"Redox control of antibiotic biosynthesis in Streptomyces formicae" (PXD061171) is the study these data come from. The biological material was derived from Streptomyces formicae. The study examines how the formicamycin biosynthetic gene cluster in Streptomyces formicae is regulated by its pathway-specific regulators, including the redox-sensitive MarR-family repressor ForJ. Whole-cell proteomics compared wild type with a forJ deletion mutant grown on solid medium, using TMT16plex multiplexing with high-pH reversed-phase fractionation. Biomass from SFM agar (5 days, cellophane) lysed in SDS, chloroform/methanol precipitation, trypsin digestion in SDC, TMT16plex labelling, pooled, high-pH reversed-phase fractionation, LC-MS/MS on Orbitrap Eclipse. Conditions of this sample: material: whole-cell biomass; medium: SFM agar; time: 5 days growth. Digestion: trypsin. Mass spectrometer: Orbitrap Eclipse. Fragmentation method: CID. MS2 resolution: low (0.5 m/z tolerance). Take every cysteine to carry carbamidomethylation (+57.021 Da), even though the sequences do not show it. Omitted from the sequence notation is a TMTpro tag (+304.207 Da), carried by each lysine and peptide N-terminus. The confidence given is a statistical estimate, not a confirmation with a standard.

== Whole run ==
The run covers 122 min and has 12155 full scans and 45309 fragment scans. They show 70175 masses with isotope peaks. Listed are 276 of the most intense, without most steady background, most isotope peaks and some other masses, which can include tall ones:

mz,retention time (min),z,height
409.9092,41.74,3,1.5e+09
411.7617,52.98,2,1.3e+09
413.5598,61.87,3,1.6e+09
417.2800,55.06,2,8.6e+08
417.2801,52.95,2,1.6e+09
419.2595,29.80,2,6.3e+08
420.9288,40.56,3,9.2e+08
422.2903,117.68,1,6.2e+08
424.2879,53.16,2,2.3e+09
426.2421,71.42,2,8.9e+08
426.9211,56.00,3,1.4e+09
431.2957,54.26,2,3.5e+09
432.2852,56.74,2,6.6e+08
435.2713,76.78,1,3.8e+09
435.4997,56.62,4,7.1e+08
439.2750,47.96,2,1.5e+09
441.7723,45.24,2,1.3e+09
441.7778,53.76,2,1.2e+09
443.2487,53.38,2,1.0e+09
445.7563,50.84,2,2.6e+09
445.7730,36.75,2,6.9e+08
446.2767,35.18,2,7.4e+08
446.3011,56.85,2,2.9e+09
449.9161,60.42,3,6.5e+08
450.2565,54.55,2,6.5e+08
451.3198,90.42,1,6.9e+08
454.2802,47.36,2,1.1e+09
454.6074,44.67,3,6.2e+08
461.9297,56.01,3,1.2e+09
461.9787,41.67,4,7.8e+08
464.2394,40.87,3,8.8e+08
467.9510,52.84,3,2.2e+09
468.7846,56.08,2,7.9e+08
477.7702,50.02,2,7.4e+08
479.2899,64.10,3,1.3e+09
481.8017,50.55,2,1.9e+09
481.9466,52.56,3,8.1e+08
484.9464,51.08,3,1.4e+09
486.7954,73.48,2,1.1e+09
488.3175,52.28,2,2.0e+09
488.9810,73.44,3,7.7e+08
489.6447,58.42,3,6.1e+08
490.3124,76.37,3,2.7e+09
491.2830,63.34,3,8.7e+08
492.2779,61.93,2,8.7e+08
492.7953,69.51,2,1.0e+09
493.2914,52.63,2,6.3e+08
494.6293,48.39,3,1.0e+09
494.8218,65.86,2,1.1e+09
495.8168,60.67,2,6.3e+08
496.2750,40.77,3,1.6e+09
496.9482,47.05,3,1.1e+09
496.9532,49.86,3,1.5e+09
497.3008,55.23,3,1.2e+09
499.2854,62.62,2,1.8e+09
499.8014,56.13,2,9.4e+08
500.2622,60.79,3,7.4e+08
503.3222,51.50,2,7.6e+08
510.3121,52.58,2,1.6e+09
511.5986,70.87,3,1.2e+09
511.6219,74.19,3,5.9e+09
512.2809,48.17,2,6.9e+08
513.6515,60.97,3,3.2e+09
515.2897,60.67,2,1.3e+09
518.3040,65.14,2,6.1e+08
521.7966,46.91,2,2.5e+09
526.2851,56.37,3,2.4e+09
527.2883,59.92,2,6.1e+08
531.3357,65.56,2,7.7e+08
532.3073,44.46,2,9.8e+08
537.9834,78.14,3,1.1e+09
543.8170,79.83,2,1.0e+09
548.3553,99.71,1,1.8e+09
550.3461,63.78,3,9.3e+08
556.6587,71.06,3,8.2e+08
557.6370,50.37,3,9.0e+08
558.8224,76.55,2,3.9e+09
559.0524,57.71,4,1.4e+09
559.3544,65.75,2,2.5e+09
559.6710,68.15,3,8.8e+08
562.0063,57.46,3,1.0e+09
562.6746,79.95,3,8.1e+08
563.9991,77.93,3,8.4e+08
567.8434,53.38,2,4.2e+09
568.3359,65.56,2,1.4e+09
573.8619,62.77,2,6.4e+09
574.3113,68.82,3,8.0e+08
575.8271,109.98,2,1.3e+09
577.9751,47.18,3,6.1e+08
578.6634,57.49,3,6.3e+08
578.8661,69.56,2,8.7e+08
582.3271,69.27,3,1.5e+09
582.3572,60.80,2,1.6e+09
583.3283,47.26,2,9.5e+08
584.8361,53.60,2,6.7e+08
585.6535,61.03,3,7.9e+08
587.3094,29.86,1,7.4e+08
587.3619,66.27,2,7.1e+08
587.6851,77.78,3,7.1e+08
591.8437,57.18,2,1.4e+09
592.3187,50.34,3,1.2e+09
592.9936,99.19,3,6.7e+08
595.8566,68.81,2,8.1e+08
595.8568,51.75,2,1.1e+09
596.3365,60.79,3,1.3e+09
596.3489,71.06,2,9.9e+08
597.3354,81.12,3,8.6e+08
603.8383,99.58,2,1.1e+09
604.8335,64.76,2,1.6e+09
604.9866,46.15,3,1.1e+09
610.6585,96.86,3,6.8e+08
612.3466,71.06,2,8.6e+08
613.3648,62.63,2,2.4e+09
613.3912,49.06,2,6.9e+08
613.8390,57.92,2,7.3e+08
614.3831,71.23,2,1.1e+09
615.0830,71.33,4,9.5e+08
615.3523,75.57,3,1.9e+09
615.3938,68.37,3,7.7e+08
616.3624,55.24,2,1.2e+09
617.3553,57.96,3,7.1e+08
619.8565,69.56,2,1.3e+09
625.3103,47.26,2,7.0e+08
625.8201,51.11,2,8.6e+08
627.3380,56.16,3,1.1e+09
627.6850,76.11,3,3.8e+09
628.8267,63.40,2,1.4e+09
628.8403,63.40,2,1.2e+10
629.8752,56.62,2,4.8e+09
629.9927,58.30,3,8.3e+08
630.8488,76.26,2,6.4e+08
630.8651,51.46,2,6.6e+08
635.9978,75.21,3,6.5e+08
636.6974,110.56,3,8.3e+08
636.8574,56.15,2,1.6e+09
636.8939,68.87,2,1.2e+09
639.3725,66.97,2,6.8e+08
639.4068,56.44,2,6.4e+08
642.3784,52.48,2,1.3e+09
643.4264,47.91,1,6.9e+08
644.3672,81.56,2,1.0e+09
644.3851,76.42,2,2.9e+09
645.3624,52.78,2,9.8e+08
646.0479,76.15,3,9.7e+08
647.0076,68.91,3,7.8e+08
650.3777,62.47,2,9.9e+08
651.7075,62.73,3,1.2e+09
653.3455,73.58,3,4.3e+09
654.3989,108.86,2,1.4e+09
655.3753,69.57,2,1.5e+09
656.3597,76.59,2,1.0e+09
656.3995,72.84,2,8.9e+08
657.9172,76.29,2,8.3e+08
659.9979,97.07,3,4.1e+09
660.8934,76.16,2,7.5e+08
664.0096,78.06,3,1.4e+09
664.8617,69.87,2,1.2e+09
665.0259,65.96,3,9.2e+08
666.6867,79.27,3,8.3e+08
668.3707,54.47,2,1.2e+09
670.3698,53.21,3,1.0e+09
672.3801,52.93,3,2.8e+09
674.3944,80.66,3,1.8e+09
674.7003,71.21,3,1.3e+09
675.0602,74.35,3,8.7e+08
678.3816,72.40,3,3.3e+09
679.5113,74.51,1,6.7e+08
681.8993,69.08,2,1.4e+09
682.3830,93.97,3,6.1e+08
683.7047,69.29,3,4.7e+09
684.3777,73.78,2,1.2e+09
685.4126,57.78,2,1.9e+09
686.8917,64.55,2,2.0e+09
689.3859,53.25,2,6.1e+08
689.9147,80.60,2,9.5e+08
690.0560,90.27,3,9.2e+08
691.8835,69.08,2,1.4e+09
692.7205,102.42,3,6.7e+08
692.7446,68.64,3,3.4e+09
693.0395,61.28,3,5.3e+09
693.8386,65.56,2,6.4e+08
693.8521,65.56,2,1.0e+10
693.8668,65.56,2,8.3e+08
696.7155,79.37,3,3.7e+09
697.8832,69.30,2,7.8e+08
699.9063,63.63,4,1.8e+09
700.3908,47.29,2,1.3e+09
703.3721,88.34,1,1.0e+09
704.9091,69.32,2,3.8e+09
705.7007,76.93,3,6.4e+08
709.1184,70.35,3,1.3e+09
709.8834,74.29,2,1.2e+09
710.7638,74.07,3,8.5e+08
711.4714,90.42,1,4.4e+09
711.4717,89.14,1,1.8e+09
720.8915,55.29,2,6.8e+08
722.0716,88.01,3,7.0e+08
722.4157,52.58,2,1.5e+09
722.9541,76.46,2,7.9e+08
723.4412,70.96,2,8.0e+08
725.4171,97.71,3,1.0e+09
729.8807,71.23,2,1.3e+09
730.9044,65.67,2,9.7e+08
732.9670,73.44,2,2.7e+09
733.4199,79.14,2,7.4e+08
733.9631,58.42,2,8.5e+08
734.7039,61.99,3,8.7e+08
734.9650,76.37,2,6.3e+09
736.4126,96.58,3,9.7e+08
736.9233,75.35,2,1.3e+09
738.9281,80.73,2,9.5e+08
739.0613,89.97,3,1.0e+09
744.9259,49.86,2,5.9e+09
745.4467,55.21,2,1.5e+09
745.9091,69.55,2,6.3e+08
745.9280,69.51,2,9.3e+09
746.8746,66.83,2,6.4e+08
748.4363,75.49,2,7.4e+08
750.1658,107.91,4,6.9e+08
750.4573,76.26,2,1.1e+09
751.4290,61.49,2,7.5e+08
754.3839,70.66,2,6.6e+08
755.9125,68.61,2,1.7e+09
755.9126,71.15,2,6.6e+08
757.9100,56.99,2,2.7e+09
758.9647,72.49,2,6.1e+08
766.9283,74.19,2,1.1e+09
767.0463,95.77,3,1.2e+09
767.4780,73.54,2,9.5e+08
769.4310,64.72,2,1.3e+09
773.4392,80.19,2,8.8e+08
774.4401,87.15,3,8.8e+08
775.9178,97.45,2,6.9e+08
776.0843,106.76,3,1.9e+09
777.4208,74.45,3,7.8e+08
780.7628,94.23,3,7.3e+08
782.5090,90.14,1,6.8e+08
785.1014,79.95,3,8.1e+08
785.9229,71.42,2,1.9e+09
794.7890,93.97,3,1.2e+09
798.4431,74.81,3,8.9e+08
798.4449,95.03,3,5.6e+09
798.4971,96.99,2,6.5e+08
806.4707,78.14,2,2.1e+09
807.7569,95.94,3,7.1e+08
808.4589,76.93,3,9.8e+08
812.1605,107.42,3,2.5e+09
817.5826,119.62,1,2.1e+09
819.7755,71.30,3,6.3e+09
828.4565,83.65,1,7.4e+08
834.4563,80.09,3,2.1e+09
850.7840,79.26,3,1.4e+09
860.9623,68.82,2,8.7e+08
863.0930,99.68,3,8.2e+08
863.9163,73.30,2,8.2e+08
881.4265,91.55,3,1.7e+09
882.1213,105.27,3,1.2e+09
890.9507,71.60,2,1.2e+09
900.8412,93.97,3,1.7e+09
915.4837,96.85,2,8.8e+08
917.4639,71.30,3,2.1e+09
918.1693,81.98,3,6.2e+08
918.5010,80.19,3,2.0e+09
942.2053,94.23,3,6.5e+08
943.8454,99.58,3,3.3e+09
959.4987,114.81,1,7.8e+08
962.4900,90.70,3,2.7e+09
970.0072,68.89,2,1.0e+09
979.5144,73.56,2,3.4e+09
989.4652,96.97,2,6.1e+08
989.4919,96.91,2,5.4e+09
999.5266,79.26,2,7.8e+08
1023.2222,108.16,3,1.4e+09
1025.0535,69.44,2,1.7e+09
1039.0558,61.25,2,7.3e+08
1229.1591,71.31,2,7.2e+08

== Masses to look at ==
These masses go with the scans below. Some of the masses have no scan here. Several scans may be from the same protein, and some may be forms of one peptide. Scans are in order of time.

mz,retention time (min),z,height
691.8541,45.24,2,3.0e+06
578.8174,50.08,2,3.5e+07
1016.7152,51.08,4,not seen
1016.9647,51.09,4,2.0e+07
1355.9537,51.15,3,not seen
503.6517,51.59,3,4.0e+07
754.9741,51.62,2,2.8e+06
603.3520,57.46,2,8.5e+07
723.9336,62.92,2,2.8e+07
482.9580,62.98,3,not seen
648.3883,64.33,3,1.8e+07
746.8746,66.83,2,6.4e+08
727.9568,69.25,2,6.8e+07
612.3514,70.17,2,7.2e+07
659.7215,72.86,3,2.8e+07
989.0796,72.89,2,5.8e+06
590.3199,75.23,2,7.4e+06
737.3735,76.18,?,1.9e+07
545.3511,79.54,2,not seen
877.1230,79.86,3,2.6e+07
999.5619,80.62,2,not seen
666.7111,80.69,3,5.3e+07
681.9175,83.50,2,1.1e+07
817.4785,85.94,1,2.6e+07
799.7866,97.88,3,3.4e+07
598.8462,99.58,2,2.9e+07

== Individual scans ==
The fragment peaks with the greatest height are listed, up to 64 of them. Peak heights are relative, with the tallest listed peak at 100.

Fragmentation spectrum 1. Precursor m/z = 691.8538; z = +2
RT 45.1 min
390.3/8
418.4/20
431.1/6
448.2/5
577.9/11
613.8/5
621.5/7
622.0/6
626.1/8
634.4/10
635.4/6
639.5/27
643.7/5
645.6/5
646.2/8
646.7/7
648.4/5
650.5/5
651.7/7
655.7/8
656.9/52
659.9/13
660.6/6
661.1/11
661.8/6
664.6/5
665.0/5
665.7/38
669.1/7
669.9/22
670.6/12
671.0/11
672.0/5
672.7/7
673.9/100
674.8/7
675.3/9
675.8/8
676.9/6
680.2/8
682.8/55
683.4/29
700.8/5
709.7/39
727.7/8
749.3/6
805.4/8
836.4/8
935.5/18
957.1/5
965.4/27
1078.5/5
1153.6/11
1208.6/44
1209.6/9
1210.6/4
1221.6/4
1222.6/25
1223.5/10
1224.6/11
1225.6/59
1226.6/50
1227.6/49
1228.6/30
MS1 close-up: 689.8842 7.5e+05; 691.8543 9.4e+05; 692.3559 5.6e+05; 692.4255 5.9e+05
Best hit: LCGNSVGTDR
Reliability: firm
Could also be: -
Peak annotations:
390.3 → a1
418.4 → b1
431.1 → y4-NH3
448.2 → y4
634.4 → y6
635.4 → b3
682.8 → precursor-H2O^2
749.3 → b4
805.4 → y8
836.4 → b5
935.5 → b6
965.4 → y9
1208.6 → b9
1209.6 → b9 M+1

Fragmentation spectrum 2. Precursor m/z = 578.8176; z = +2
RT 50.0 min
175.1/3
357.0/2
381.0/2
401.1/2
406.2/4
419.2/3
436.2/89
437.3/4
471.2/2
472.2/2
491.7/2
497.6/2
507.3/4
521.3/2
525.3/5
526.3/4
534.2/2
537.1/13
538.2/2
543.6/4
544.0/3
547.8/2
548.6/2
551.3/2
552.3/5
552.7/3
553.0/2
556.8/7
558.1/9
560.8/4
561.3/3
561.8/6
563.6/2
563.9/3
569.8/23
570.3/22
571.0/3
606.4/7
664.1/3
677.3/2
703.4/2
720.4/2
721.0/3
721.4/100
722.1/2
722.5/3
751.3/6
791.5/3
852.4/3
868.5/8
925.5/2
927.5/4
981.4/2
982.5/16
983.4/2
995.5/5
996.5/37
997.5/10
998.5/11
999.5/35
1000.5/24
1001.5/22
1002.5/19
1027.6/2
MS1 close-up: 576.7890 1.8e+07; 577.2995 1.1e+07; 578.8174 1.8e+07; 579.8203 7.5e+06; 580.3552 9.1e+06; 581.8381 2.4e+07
Best hit: TTVDFNR
Reliability: firm
Could also be: -
Peak annotations:
175.1 → y1
406.2 → b1
419.2 → y3-NH3
436.2 → y3
437.3 → y3 M+1
507.3 → b2
534.2 → y4-NH3
569.8 → precursor-H2O^2
606.4 → b3
703.4 → b4-H2O
721.4 → b4
751.3 → y6
868.5 → b5
982.5 → b6
983.4 → b6 M+1

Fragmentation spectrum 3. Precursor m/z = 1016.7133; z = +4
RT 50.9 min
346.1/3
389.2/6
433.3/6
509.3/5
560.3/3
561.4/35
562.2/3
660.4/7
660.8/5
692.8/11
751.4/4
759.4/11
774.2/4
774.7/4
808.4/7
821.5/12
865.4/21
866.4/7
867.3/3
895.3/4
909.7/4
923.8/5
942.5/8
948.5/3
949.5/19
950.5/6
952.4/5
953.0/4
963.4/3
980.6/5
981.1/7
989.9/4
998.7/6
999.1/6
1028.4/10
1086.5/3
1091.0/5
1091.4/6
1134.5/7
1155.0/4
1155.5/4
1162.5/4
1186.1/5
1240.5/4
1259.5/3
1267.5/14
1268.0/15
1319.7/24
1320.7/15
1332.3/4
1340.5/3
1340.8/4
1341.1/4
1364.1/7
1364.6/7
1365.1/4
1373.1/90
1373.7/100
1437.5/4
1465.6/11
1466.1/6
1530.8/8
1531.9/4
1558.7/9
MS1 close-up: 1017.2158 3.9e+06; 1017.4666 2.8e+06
Best hit: QGAPYQGQGQPNPQQYGGGGGGQYGGGGQYGGGGQYGGGR
Reliability: firm
Could also be: -
Peak annotations:
346.1 → y4
433.3 → b1
509.3 → y5
561.4 → b3
562.2 → b3 M+1
692.8 → y16^2
751.4 → y8
808.4 → y9
821.5 → b5
865.4 → y10
866.4 → y10 M+1
942.5 → b15^2
949.5 → b6
950.5 → b6 M+1
952.4 → y22^2
981.1 → y23^2
1028.4 → y11
1091.0 → y25^2
1134.5 → b8
1155.0 → y26^2
1186.1 → b22-H2O^2
1267.5 → y28^2
1319.7 → b10
1320.7 → b10 M+1
1340.8 → b24^2
1373.1 → y30^2
1465.6 → y32^2
1530.8 → b12
1531.9 → b12 M+1
1558.7 → y34^2

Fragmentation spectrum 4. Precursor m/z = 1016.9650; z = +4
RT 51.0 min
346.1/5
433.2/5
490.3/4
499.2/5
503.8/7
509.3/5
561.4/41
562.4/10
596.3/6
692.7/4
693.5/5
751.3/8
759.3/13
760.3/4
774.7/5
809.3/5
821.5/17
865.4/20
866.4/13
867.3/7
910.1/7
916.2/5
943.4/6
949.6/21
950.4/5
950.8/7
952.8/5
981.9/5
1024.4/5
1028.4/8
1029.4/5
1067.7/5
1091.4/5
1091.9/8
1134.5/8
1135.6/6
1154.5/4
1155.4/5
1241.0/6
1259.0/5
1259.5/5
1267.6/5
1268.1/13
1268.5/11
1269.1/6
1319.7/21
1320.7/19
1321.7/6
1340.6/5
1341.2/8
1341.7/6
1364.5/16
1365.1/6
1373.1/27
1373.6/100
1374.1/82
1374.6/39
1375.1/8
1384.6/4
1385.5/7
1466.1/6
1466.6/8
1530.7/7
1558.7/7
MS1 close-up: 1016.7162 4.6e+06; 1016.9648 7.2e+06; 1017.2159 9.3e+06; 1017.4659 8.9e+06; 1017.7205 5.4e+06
Best hit: QGAPYQGQGQPNPQQYGGGGGGQYGGGGQYGGGGQYGGGR as its M+1 isotope
Reliability: fair
Could also be: -
Peak annotations:
346.1 → y4
490.3 → b2
509.3 → y5
561.4 → b3
562.4 → b3 M+1
751.3 → y8
821.5 → b5
865.4 → y10
866.4 → y10 M+1
949.6 → b6
950.4 → b6 M+1
1028.4 → y11
1029.4 → y11 M+1
1134.5 → b8
1135.6 → b8 M+1
1267.6 → y28^2
1319.7 → b10
1320.7 → b10 M+1
1340.6 → b24^2
1373.6 → y30^2
1384.6 → y16

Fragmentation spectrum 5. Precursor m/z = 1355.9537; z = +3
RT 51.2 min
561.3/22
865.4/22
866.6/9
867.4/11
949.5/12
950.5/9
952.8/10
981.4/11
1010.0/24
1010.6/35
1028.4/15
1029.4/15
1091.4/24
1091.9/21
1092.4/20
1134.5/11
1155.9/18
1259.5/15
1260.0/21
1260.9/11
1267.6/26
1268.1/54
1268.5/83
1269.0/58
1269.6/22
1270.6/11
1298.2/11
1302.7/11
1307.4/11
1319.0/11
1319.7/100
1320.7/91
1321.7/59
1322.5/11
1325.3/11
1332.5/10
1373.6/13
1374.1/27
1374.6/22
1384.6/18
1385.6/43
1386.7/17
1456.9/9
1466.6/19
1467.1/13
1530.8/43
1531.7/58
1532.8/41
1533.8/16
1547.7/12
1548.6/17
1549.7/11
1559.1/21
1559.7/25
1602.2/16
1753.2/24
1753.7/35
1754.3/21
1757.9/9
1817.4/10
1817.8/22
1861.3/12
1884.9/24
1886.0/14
Best hit: QGAPYQGQGQPNPQQYGGGGGGQYGGGGQYGGGGQYGGGR as its M+2 isotope
Reliability: fair
Could also be: QGAPYQGQGQPNPQQYGGGGGGQ[Deamidated]YGGGGQYGGGGQYGGGR as its M+1 isotope, speculative; QGAPYQGQGQPN[Deamidated]PQQYGGGGGGQYGGGGQYGGGGQYGGGR as its M+1 isotope, speculative
Deamidation and a 13C precursor both add about 1 Da.
Peak annotations for the leading candidate:
561.3 → b3
865.4 → y10
866.6 → y10 M+1
949.5 → b6
950.5 → b6 M+1
952.8 → y22^2
981.4 → y23^2
1010.6 → y11-H2O
1028.4 → y11
1091.4 → y25^2
1134.5 → b8
1267.6 → y28^2
1302.7 → b10-NH3
1319.7 → b10
1320.7 → b10 M+1
1373.6 → y30^2
1384.6 → y16
1530.8 → b12
1547.7 → y17

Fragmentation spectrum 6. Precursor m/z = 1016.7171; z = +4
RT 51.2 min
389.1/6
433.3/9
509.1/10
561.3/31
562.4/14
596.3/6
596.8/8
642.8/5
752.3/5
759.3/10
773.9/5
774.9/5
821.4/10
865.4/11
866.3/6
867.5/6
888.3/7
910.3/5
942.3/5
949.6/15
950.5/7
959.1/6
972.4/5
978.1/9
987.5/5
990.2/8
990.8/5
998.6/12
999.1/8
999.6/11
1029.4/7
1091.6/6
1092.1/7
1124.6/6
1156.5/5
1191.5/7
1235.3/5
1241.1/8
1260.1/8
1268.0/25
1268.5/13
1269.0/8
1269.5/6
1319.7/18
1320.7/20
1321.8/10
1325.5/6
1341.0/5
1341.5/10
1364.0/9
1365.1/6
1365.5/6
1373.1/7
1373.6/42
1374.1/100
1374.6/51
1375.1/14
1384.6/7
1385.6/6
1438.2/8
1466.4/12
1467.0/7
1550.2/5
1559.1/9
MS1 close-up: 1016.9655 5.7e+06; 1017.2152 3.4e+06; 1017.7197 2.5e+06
Same precursor as scan 3 and at about the same time. Recurring here: scan 3's b3, b5, b6, b10, y5, y10, y28^2 and y30^2.
Best hit: QGAPYQGQGQPNPQQYGGGGGGQYGGGGQYGGGGQYGGGR
Reliability: good
Could also be: -
Peak annotations:
433.3 → b1
509.1 → y5
561.3 → b3
562.4 → b3 M+1
821.4 → b5
865.4 → y10
866.3 → y10 M+1
949.6 → b6
950.5 → b6 M+1
1156.5 → y12
1191.5 → b9
1268.0 → y28^2
1319.7 → b10
1373.6 → y30^2
1384.6 → y16
1385.6 → y16 M+1

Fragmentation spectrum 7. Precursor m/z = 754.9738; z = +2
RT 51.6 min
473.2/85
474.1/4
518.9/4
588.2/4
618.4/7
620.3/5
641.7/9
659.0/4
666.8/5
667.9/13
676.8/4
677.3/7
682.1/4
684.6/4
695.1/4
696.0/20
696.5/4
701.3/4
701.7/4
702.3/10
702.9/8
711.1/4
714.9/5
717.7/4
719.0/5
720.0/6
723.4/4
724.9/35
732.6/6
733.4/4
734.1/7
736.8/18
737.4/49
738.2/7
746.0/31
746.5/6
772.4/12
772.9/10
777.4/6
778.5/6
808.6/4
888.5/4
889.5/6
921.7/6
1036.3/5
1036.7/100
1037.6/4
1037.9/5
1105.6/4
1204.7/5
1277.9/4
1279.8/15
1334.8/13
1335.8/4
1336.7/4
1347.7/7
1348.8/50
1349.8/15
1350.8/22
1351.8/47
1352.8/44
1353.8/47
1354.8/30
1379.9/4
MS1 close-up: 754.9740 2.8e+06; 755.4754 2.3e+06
Best hit: KALDAAGVR
Reliability: firm
Could also be: -
Peak annotations:
473.2 → y5
474.1 → y5 M+1
667.9 → b8^2
737.4 → b1
746.0 → precursor-H2O^2
772.4 → y8
808.6 → b2
921.7 → b3
1036.7 → b4
1037.6 → b4 M+1
1334.8 → b8
1335.8 → b8 M+1

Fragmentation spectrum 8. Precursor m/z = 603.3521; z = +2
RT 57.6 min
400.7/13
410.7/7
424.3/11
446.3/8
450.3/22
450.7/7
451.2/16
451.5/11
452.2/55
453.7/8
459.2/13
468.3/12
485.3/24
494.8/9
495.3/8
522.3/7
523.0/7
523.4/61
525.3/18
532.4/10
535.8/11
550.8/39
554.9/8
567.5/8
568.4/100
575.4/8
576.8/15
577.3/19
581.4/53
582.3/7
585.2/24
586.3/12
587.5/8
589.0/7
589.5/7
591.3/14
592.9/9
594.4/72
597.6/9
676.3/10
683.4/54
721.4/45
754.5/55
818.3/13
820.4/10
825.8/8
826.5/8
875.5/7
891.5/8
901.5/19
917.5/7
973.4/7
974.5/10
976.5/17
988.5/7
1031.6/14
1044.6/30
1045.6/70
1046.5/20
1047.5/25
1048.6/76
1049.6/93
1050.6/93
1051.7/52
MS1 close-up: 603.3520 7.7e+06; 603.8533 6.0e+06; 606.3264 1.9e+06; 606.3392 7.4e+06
Best hit: FAPTPGVGR
Reliability: firm
Could also be: -
Peak annotations:
424.3 → a1
452.2 → b1
468.3 → y5-NH3
485.3 → y5
495.3 → a2
523.4 → b2
586.3 → y6
594.4 → precursor-H2O^2
683.4 → y7
721.4 → b4
754.5 → y8
875.5 → b6
974.5 → b7
1031.6 → b8

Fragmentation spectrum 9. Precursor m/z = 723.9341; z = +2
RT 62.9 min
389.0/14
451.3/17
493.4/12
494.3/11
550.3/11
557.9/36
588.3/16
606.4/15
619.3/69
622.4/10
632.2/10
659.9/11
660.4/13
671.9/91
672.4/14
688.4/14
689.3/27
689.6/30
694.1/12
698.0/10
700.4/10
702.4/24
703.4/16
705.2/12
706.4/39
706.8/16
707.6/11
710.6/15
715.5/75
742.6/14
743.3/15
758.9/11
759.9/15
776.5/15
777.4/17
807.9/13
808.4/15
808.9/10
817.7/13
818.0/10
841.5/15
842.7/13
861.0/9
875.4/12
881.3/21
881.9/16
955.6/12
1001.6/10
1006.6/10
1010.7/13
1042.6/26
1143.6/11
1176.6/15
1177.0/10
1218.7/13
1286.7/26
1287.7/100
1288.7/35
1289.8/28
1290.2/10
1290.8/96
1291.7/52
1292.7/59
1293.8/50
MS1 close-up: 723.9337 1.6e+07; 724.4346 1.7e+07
Best hit: TSIVAAASVAPR
Reliability: tentative
Could also be: -
Peak annotations:
493.4 → b2
588.3 → b3-H2O
606.4 → b3
705.2 → b4
776.5 → b5
841.5 → y9

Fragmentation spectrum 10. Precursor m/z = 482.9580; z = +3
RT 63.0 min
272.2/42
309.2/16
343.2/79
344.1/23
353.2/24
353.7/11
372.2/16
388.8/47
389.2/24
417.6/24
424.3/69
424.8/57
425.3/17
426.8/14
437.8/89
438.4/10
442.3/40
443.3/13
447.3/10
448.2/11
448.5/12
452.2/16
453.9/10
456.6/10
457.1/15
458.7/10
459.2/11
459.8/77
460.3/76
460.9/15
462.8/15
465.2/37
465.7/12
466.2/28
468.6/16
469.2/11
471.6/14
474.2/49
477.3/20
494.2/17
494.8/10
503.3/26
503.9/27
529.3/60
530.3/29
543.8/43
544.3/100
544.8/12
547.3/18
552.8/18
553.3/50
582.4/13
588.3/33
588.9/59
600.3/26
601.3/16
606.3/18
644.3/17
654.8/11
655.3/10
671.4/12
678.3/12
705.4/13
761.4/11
Best hit: TSIVAAASVAPR
Reliability: firm
Could also be: -
Peak annotations:
272.2 → y2
343.2 → y3
424.3 → b6^2 or y4-H2O
442.3 → y4
443.3 → y4 M+1
459.8 → b7^2
465.2 → a2
503.3 → b8^2
529.3 → y5
543.8 → b9-H2O^2
553.3 → b9^2
588.3 → b10^2 or b3-H2O
600.3 → y6
606.3 → b3
671.4 → y7
705.4 → b4

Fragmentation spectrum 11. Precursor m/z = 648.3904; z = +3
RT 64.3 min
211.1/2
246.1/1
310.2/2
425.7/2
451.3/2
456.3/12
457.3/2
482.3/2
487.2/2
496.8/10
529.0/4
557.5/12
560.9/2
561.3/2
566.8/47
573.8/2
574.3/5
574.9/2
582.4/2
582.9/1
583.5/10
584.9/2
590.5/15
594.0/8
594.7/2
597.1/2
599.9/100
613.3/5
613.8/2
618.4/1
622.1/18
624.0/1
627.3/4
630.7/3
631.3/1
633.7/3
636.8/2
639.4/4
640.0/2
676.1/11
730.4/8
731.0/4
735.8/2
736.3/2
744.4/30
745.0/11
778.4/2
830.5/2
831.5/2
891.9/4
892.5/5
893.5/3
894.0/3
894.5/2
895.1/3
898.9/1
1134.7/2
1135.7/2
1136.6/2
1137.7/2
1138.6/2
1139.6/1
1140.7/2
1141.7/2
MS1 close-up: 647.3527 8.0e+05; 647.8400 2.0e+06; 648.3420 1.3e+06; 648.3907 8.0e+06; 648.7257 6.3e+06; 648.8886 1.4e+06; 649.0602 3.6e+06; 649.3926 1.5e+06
Best hit: KILSDANHPLVQ
Reliability: firm
Could also be: -
Peak annotations:
456.3 → y4
457.3 → y4 M+1
496.8 → b8^3
566.8 → b10^3
583.5 → b5^2
599.9 → b11^3
676.1 → b7^2
744.4 → b8^2

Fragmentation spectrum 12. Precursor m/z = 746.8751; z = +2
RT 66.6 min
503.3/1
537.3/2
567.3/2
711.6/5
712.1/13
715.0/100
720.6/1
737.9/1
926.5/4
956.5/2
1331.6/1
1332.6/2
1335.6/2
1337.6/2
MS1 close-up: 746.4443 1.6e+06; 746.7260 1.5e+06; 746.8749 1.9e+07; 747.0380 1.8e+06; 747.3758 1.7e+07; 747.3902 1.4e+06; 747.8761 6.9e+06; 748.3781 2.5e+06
Best hit: M[Oxidation]DLFEYQAR
Reliability: good
Could also be: -
Peak annotations:
537.3 → y4
567.3 → b2
926.5 → y7
956.5 → b5

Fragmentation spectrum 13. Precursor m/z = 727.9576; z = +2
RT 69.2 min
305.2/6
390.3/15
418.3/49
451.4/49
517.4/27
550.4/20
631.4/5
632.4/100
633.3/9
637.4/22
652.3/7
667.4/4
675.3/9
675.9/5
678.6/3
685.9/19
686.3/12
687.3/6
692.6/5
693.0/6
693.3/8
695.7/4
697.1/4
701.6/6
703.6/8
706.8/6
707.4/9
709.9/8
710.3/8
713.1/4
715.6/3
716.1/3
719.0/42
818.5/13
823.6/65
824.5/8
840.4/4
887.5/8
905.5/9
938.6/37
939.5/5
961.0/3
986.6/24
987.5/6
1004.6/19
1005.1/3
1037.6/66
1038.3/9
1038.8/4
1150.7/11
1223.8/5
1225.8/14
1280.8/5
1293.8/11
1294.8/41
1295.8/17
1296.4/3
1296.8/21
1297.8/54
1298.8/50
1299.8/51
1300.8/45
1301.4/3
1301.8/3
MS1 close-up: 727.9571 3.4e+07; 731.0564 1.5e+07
Best hit: IVDVSSVK
Reliability: firm
Could also be: -
Peak annotations:
390.3 → a1
418.3 → b1
451.4 → y1
517.4 → b2
550.4 → y2
632.4 → b3
633.3 → b3 M+1
637.4 → y3
707.4 → y4-NH3
719.0 → precursor-H2O^2
818.5 → b5
823.6 → y5
824.5 → y5 M+1
887.5 → b6-H2O
905.5 → b6
938.6 → y6
939.5 → y6 M+1
986.6 → b7-H2O
987.5 → b7-H2O M+1
1004.6 → b7
1037.6 → y7

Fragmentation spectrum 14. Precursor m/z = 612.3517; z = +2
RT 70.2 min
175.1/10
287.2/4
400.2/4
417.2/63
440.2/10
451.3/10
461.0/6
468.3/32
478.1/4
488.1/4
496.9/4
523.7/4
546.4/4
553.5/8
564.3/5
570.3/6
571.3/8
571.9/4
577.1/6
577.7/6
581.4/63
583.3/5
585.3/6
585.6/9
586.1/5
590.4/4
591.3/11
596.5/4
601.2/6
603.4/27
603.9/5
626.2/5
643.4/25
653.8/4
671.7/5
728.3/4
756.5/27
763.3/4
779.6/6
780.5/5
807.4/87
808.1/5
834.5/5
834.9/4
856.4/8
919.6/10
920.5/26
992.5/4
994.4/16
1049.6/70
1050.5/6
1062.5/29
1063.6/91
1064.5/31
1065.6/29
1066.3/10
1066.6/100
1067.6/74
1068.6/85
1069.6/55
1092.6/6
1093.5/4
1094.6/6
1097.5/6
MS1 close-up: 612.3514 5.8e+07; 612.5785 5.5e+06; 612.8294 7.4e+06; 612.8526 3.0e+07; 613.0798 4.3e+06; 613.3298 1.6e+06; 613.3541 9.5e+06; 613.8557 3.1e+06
Best hit: YLPELER
Reliability: firm
Could also be: -
Peak annotations:
175.1 → y1
287.2 → y2-NH3
400.2 → y3-NH3
417.2 → y3
440.2 → a1
468.3 → b1
546.4 → y4
553.5 → a2
581.4 → b2
603.4 → precursor-H2O^2
626.2 → y5-NH3
643.4 → y5
756.5 → y6
807.4 → b4
920.5 → b5
1049.6 → b6
1050.5 → b6 M+1

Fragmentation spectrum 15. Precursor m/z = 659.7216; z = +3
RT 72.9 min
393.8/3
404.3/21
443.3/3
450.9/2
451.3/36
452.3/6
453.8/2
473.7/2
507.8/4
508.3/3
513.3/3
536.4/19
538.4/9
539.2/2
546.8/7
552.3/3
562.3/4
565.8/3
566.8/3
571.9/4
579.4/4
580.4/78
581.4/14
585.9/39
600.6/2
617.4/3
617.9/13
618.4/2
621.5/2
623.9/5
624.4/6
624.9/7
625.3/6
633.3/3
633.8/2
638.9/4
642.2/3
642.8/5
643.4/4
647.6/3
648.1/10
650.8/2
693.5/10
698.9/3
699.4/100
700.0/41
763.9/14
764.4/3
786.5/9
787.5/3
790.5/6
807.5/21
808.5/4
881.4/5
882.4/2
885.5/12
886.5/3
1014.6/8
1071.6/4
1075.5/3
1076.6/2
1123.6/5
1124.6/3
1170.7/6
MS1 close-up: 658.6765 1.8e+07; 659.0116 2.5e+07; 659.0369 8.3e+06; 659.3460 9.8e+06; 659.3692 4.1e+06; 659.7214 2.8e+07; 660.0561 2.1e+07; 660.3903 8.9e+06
Best hit: VPVN[Deamidated]AVEGVNIEK
Reliability: good
Could also be: -
Peak annotations:
404.3 → b1
443.3 → b6^2
451.3 → y1
452.3 → y1 M+1
507.8 → b7^2
536.4 → b8^2
546.8 → y7^2
580.4 → y2
581.4 → y2 M+1
585.9 → b9^2
600.6 → b3
693.5 → y3
699.4 → b11^2
763.9 → b12^2
786.5 → b5
790.5 → y4-NH3
807.5 → y4
808.5 → y4 M+1
885.5 → b6
886.5 → b6 M+1
1014.6 → b7
1071.6 → b8
1170.7 → b9

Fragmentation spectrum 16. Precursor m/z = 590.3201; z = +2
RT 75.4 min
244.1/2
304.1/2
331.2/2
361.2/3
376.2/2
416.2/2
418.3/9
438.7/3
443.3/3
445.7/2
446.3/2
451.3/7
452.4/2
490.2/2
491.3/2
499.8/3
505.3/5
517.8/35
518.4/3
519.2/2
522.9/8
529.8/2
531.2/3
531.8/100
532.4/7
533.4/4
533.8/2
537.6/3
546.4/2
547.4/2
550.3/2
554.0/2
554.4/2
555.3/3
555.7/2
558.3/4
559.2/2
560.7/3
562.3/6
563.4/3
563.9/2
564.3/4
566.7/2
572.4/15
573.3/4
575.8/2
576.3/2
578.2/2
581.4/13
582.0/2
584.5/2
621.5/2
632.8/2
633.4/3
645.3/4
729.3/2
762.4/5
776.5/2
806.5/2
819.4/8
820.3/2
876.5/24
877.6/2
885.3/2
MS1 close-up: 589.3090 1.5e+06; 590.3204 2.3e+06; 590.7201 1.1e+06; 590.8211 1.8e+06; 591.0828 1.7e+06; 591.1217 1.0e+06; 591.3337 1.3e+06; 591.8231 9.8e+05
Best hit: ISQGEGWV
Reliability: firm
Could also be: -
Peak annotations:
304.1 → y2
361.2 → y3
418.3 → b1
490.2 → y4
505.3 → b2
581.4 → precursor-H2O^2
633.4 → b3
762.4 → y7
819.4 → b5
820.3 → b5 M+1
876.5 → b6
877.6 → b6 M+1

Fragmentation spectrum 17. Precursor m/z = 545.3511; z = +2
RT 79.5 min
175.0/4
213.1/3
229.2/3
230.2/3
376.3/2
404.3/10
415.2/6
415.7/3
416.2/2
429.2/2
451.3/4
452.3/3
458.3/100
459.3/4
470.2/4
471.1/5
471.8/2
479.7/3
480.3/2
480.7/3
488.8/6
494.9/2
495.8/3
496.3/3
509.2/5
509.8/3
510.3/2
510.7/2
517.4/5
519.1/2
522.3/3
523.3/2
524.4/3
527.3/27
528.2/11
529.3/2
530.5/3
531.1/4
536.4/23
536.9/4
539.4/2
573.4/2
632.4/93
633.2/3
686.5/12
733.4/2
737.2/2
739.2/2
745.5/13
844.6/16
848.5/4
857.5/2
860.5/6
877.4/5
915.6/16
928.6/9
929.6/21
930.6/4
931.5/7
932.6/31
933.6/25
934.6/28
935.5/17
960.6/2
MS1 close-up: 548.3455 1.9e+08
Best hit: VLDLVAR
Reliability: firm
Could also be: -
Peak annotations:
175.0 → y1
229.2 → y2-NH3
376.3 → a1
404.3 → b1
458.3 → y4
459.3 → y4 M+1
517.4 → b2
536.4 → precursor-H2O^2
573.4 → y5
632.4 → b3
686.5 → y6
745.5 → b4
844.6 → b5
915.6 → b6

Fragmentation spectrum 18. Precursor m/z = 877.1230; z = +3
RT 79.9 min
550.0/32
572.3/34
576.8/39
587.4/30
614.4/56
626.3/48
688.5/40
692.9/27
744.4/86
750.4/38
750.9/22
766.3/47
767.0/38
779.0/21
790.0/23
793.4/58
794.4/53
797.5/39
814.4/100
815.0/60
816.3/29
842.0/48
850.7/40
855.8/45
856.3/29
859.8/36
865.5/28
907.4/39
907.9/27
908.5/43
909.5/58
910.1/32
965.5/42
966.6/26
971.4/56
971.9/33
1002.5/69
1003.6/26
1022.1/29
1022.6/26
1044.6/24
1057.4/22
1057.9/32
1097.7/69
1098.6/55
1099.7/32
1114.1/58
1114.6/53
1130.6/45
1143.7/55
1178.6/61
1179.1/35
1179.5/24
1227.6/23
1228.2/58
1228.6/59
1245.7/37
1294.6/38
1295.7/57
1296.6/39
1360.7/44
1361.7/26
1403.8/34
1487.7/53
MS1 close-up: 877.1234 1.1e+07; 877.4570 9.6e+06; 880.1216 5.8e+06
Best hit: HELIGAGTSVDDGAWQTALEVR
Reliability: firm
Could also be: -
Peak annotations:
587.4 → y5
688.5 → y6
692.9 → b11^2
750.4 → b12^2
779.0 → b13^2
797.5 → b4
814.4 → b14^2
816.3 → y7
907.4 → b15^2
971.4 → b16^2
1002.5 → y8
1003.6 → y8 M+1
1022.1 → b17^2
1057.9 → b18^2
1114.1 → b19^2
1130.6 → y10
1178.6 → b20^2
1228.2 → b21^2
1245.7 → y11
1360.7 → y12
1361.7 → y12 M+1

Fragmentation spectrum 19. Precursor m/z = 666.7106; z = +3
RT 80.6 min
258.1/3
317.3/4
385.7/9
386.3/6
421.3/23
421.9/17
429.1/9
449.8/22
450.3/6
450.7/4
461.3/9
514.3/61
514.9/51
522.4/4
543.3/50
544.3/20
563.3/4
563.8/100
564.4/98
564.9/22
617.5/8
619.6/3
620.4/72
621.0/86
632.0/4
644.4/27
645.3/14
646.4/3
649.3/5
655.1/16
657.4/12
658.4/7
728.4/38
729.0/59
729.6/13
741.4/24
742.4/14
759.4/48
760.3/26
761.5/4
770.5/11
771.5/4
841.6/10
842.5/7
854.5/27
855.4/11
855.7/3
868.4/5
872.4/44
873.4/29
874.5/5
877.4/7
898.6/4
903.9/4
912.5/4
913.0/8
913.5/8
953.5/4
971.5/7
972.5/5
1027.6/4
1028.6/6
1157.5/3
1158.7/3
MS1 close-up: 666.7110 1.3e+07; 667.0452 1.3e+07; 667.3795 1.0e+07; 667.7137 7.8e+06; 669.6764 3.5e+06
Best hit: GVPVLAGEVIDTPEAAR
Reliability: firm
Could also be: -
Peak annotations:
317.3 → y3
449.8 → b7^2
461.3 → b2
514.3 → b8^2
543.3 → y5
544.3 → y5 M+1
563.8 → b9^2
620.4 → b10^2
644.4 → y6
645.3 → y6 M+1
657.4 → b4
728.4 → b12^2
741.4 → y7-H2O
742.4 → y7-H2O M+1
759.4 → y7
760.3 → y7 M+1
770.5 → b5
771.5 → b5 M+1
841.6 → b6 or b14^2
854.5 → y8-H2O
855.4 → y8-H2O M+1
872.4 → y8
873.4 → y8 M+1
898.6 → b7
913.0 → b16^2
953.5 → y9-H2O
971.5 → y9
972.5 → y9 M+1
1027.6 → b8
1157.5 → y11

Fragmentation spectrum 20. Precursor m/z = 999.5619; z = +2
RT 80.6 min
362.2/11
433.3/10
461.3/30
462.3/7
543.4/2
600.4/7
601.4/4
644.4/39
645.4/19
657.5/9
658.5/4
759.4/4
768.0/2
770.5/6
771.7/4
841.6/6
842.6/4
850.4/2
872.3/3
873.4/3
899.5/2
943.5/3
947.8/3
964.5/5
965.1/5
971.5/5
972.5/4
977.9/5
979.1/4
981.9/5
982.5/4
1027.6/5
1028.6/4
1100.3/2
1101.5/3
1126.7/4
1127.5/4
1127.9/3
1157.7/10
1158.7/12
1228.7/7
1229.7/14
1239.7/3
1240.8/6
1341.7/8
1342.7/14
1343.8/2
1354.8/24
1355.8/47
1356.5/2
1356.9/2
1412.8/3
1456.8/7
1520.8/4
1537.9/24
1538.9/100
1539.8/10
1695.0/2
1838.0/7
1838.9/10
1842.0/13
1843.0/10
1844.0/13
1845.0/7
Same neutral mass as scan 19, at another charge and at about the same time. The peaks in common include that scan's b4, b5, b8, y5, y6, y7, y9 and y11.
Best hit: GVPVLAGEVIDTPEAAR
Reliability: firm
Could also be: -
Peak annotations:
362.2 → b1
433.3 → a2
461.3 → b2
462.3 → b2 M+1
543.4 → y5
644.4 → y6
645.4 → y6 M+1
657.5 → b4
658.5 → b4 M+1
759.4 → y7
770.5 → b5
841.6 → b6
842.6 → b6 M+1
971.5 → y9
972.5 → y9 M+1
1027.6 → b8
1126.7 → b9
1127.5 → b9 M+1
1157.7 → y11
1228.7 → y12
1239.7 → b10
1341.7 → y13
1354.8 → b11
1520.8 → y15-NH3
1537.9 → y15

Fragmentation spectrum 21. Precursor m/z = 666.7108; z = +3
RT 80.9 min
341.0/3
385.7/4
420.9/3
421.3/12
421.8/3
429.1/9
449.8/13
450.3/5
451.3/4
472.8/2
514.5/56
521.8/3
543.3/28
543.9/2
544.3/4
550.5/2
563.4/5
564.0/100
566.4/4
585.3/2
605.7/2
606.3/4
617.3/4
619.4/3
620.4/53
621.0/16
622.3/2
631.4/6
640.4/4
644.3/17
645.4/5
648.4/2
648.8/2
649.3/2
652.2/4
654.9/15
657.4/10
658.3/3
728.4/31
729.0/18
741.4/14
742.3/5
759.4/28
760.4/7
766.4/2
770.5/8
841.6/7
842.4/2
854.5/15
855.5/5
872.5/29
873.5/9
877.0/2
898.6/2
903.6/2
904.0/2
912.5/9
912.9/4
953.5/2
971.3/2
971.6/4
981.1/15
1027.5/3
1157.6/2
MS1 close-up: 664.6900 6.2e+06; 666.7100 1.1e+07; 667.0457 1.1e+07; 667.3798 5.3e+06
Same precursor as scan 19 and at about the same time. The peaks in common include scan 19's b12^2, b16^2, y5, y6, y7, y8, y9 and y11.
Best hit: GVPVLAGEVIDTPEAAR
Reliability: firm
Could also be: -
Peak annotations:
421.3 → b6^2
449.8 → b7^2
514.5 → b8^2
543.3 → y5
564.0 → b9^2
620.4 → b10^2
644.3 → y6
645.4 → y6 M+1
657.4 → b4
658.3 → b4 M+1
728.4 → b12^2
741.4 → y7-H2O
759.4 → y7
770.5 → b5
841.6 → b6
842.4 → b6 M+1
854.5 → y8-H2O
855.5 → y8-H2O M+1
872.5 → y8
873.5 → y8 M+1
877.0 → b15^2
898.6 → b7
912.5 → b16^2
971.6 → y9
1027.5 → b8
1157.6 → y11

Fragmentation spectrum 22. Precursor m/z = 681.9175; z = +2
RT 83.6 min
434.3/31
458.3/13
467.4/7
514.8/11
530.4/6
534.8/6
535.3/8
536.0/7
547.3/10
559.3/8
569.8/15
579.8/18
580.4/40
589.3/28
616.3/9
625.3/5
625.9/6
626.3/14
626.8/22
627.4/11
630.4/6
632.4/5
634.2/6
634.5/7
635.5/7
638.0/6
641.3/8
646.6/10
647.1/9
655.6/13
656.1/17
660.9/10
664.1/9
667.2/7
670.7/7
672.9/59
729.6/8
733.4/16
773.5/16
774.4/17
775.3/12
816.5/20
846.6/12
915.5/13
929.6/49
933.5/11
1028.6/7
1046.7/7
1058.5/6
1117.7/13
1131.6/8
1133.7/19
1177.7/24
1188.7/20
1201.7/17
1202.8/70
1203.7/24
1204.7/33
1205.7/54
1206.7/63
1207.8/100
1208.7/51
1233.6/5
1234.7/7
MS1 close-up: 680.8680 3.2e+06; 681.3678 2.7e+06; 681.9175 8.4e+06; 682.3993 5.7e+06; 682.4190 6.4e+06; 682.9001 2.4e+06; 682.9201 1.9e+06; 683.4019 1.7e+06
Best hit: ELSVLSLAAR
Reliability: firm
Could also be: -
Peak annotations:
434.3 → b1
530.4 → b2-NH3
547.3 → b2
616.3 → b3-H2O
630.4 → y6
634.5 → b3
672.9 → precursor-H2O^2
729.6 → y7
733.4 → b4
816.5 → y8
846.6 → b5
915.5 → b6-H2O
929.6 → y9
933.5 → b6
1028.6 → b7-H2O
1046.7 → b7
1117.7 → b8
1188.7 → b9

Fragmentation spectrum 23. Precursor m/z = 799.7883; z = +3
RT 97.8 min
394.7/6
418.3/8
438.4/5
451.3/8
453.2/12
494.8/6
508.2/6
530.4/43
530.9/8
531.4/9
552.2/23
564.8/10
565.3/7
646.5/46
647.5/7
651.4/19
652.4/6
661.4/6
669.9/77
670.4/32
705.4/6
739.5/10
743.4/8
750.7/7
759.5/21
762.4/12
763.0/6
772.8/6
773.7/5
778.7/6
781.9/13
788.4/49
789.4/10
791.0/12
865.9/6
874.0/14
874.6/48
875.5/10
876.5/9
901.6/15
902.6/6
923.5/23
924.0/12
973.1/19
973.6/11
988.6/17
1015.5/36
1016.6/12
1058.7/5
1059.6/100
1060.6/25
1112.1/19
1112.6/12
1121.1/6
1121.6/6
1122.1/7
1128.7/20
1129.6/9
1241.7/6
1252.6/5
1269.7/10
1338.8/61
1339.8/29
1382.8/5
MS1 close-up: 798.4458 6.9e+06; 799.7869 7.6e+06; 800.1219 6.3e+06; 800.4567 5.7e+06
Best hit: LLDIDNAPILNIHVVYDR
Reliability: firm
Could also be: -
Peak annotations:
394.7 → y6^2
418.3 → b1
451.3 → y7^2
453.2 → y3
530.4 → b7^2
552.2 → y4
564.8 → y9^2
646.5 → b3
647.5 → b3 M+1
651.4 → y5
652.4 → y5 M+1
669.9 → y11^2
705.4 → y12^2
759.5 → b4
762.4 → y13^2
788.4 → y6
789.4 → y6 M+1
874.0 → b13^2
874.6 → b5
875.5 → b5 M+1
901.6 → y7
902.6 → y7 M+1
923.5 → b14^2
973.1 → b15^2
988.6 → b6
1015.5 → y8
1016.6 → y8 M+1
1059.6 → b7
1060.6 → b7 M+1
1112.1 → b17^2
1128.7 → y9
1129.6 → y9 M+1
1241.7 → y10
1269.7 → b9
1338.8 → y11
1339.8 → y11 M+1
1382.8 → b10

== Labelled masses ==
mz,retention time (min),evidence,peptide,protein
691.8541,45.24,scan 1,LCGNSVGTDR,orn
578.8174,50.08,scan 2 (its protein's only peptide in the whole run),TTVDFNR,DUF1684 domain-containing protein (A0A291Q5C2) (rests on one peptide)
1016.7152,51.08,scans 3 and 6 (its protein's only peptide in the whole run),QGAPYQGQGQPNPQQYGGGGGGQYGGGGQYGGGGQYGGGR,Yip1 domain-containing protein (A0A291QCD6) (rests on one peptide)
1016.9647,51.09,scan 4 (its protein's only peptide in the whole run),QGAPYQGQGQPNPQQYGGGGGGQYGGGGQYGGGGQYGGGR as its M+1 isotope (uncertain),"Yip1 domain-containing protein (A0A291QCD6), if the peptide is right (rests on one peptide)"
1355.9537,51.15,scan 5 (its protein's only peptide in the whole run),QGAPYQGQGQPNPQQYGGGGGGQYGGGGQYGGGGQYGGGR as its M+2 isotope (uncertain),Yip1 domain-containing protein (A0A291QCD6) (rests on one peptide)
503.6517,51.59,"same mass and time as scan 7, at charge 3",KALDAAGVR,"Phytoene desaturase, pro-zeta-carotene producing (A0A291QL15)"
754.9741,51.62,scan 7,KALDAAGVR,"Phytoene desaturase, pro-zeta-carotene producing (A0A291QL15)"
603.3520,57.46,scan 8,FAPTPGVGR,"Phytoene desaturase, pro-zeta-carotene producing (A0A291QL15)"
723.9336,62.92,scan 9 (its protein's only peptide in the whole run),TSIVAAASVAPR (uncertain),"Uncharacterized protein (A0A291QI48), if the peptide is right (rests on one peptide)"
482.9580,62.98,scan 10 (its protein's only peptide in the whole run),TSIVAAASVAPR,Uncharacterized protein (A0A291QI48) (rests on one peptide)
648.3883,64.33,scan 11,KILSDANHPLVQ,sucC
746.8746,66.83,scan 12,M[Oxidation]DLFEYQAR,sucC
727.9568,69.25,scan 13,IVDVSSVK,orn
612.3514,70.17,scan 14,YLPELER,"Phytoene desaturase, pro-zeta-carotene producing (A0A291QL15)"
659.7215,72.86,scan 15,VPVN[Deamidated]AVEGVNIEK,sucC
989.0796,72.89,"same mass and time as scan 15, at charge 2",VPVN[Deamidated]AVEGVNIEK,sucC
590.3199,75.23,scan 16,ISQGEGWV,Putative two-component system response regulator (A0A291Q7D1)
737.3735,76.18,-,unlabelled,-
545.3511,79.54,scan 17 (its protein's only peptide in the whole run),VLDLVAR,Alpha-methylacyl-CoA racemase (A0A291QKL4) (rests on one peptide)
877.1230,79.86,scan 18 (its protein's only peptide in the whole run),HELIGAGTSVDDGAWQTALEVR,Zinc finger CGNR domain-containing protein (A0A291QHW1) (rests on one peptide)
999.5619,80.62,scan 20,GVPVLAGEVIDTPEAAR,sucC
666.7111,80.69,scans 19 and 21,GVPVLAGEVIDTPEAAR,sucC
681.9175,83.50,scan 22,ELSVLSLAAR,Putative two-component system response regulator (A0A291Q7D1)
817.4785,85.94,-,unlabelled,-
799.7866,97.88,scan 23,LLDIDNAPILNIHVVYDR,"Phytoene desaturase, pro-zeta-carotene producing (A0A291QL15)"
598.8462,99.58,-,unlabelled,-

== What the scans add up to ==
- Scans 1 and 13: 2 peptides of Oligoribonuclease (orn, A0ABY3WUG0). These scans cover residues 101-110 and 128-135 of its 213 residues.
- Scans 7, 8, 14 and 23: 4 peptides of Phytoene desaturase, pro-zeta-carotene producing (KY5_7135, A0A291QL15). These scans cover residues 241-249, 305-322, 377-383 and 406-414 of its 474 residues.
- Scans 11, 12, 15, 19, 20 and 21: 4 peptides of Succinate--CoA ligase [ADP-forming] subunit beta (sucC, A0A291QEH8). These scans cover residues 1-9, 16-32, 140-152 and 362-373 of its 392 residues.
- Scans 16 and 22: 2 peptides of Putative two-component system response regulator (KY5_2385, A0A291Q7D1). These scans cover residues 146-155 and 195-202 of its 202 residues.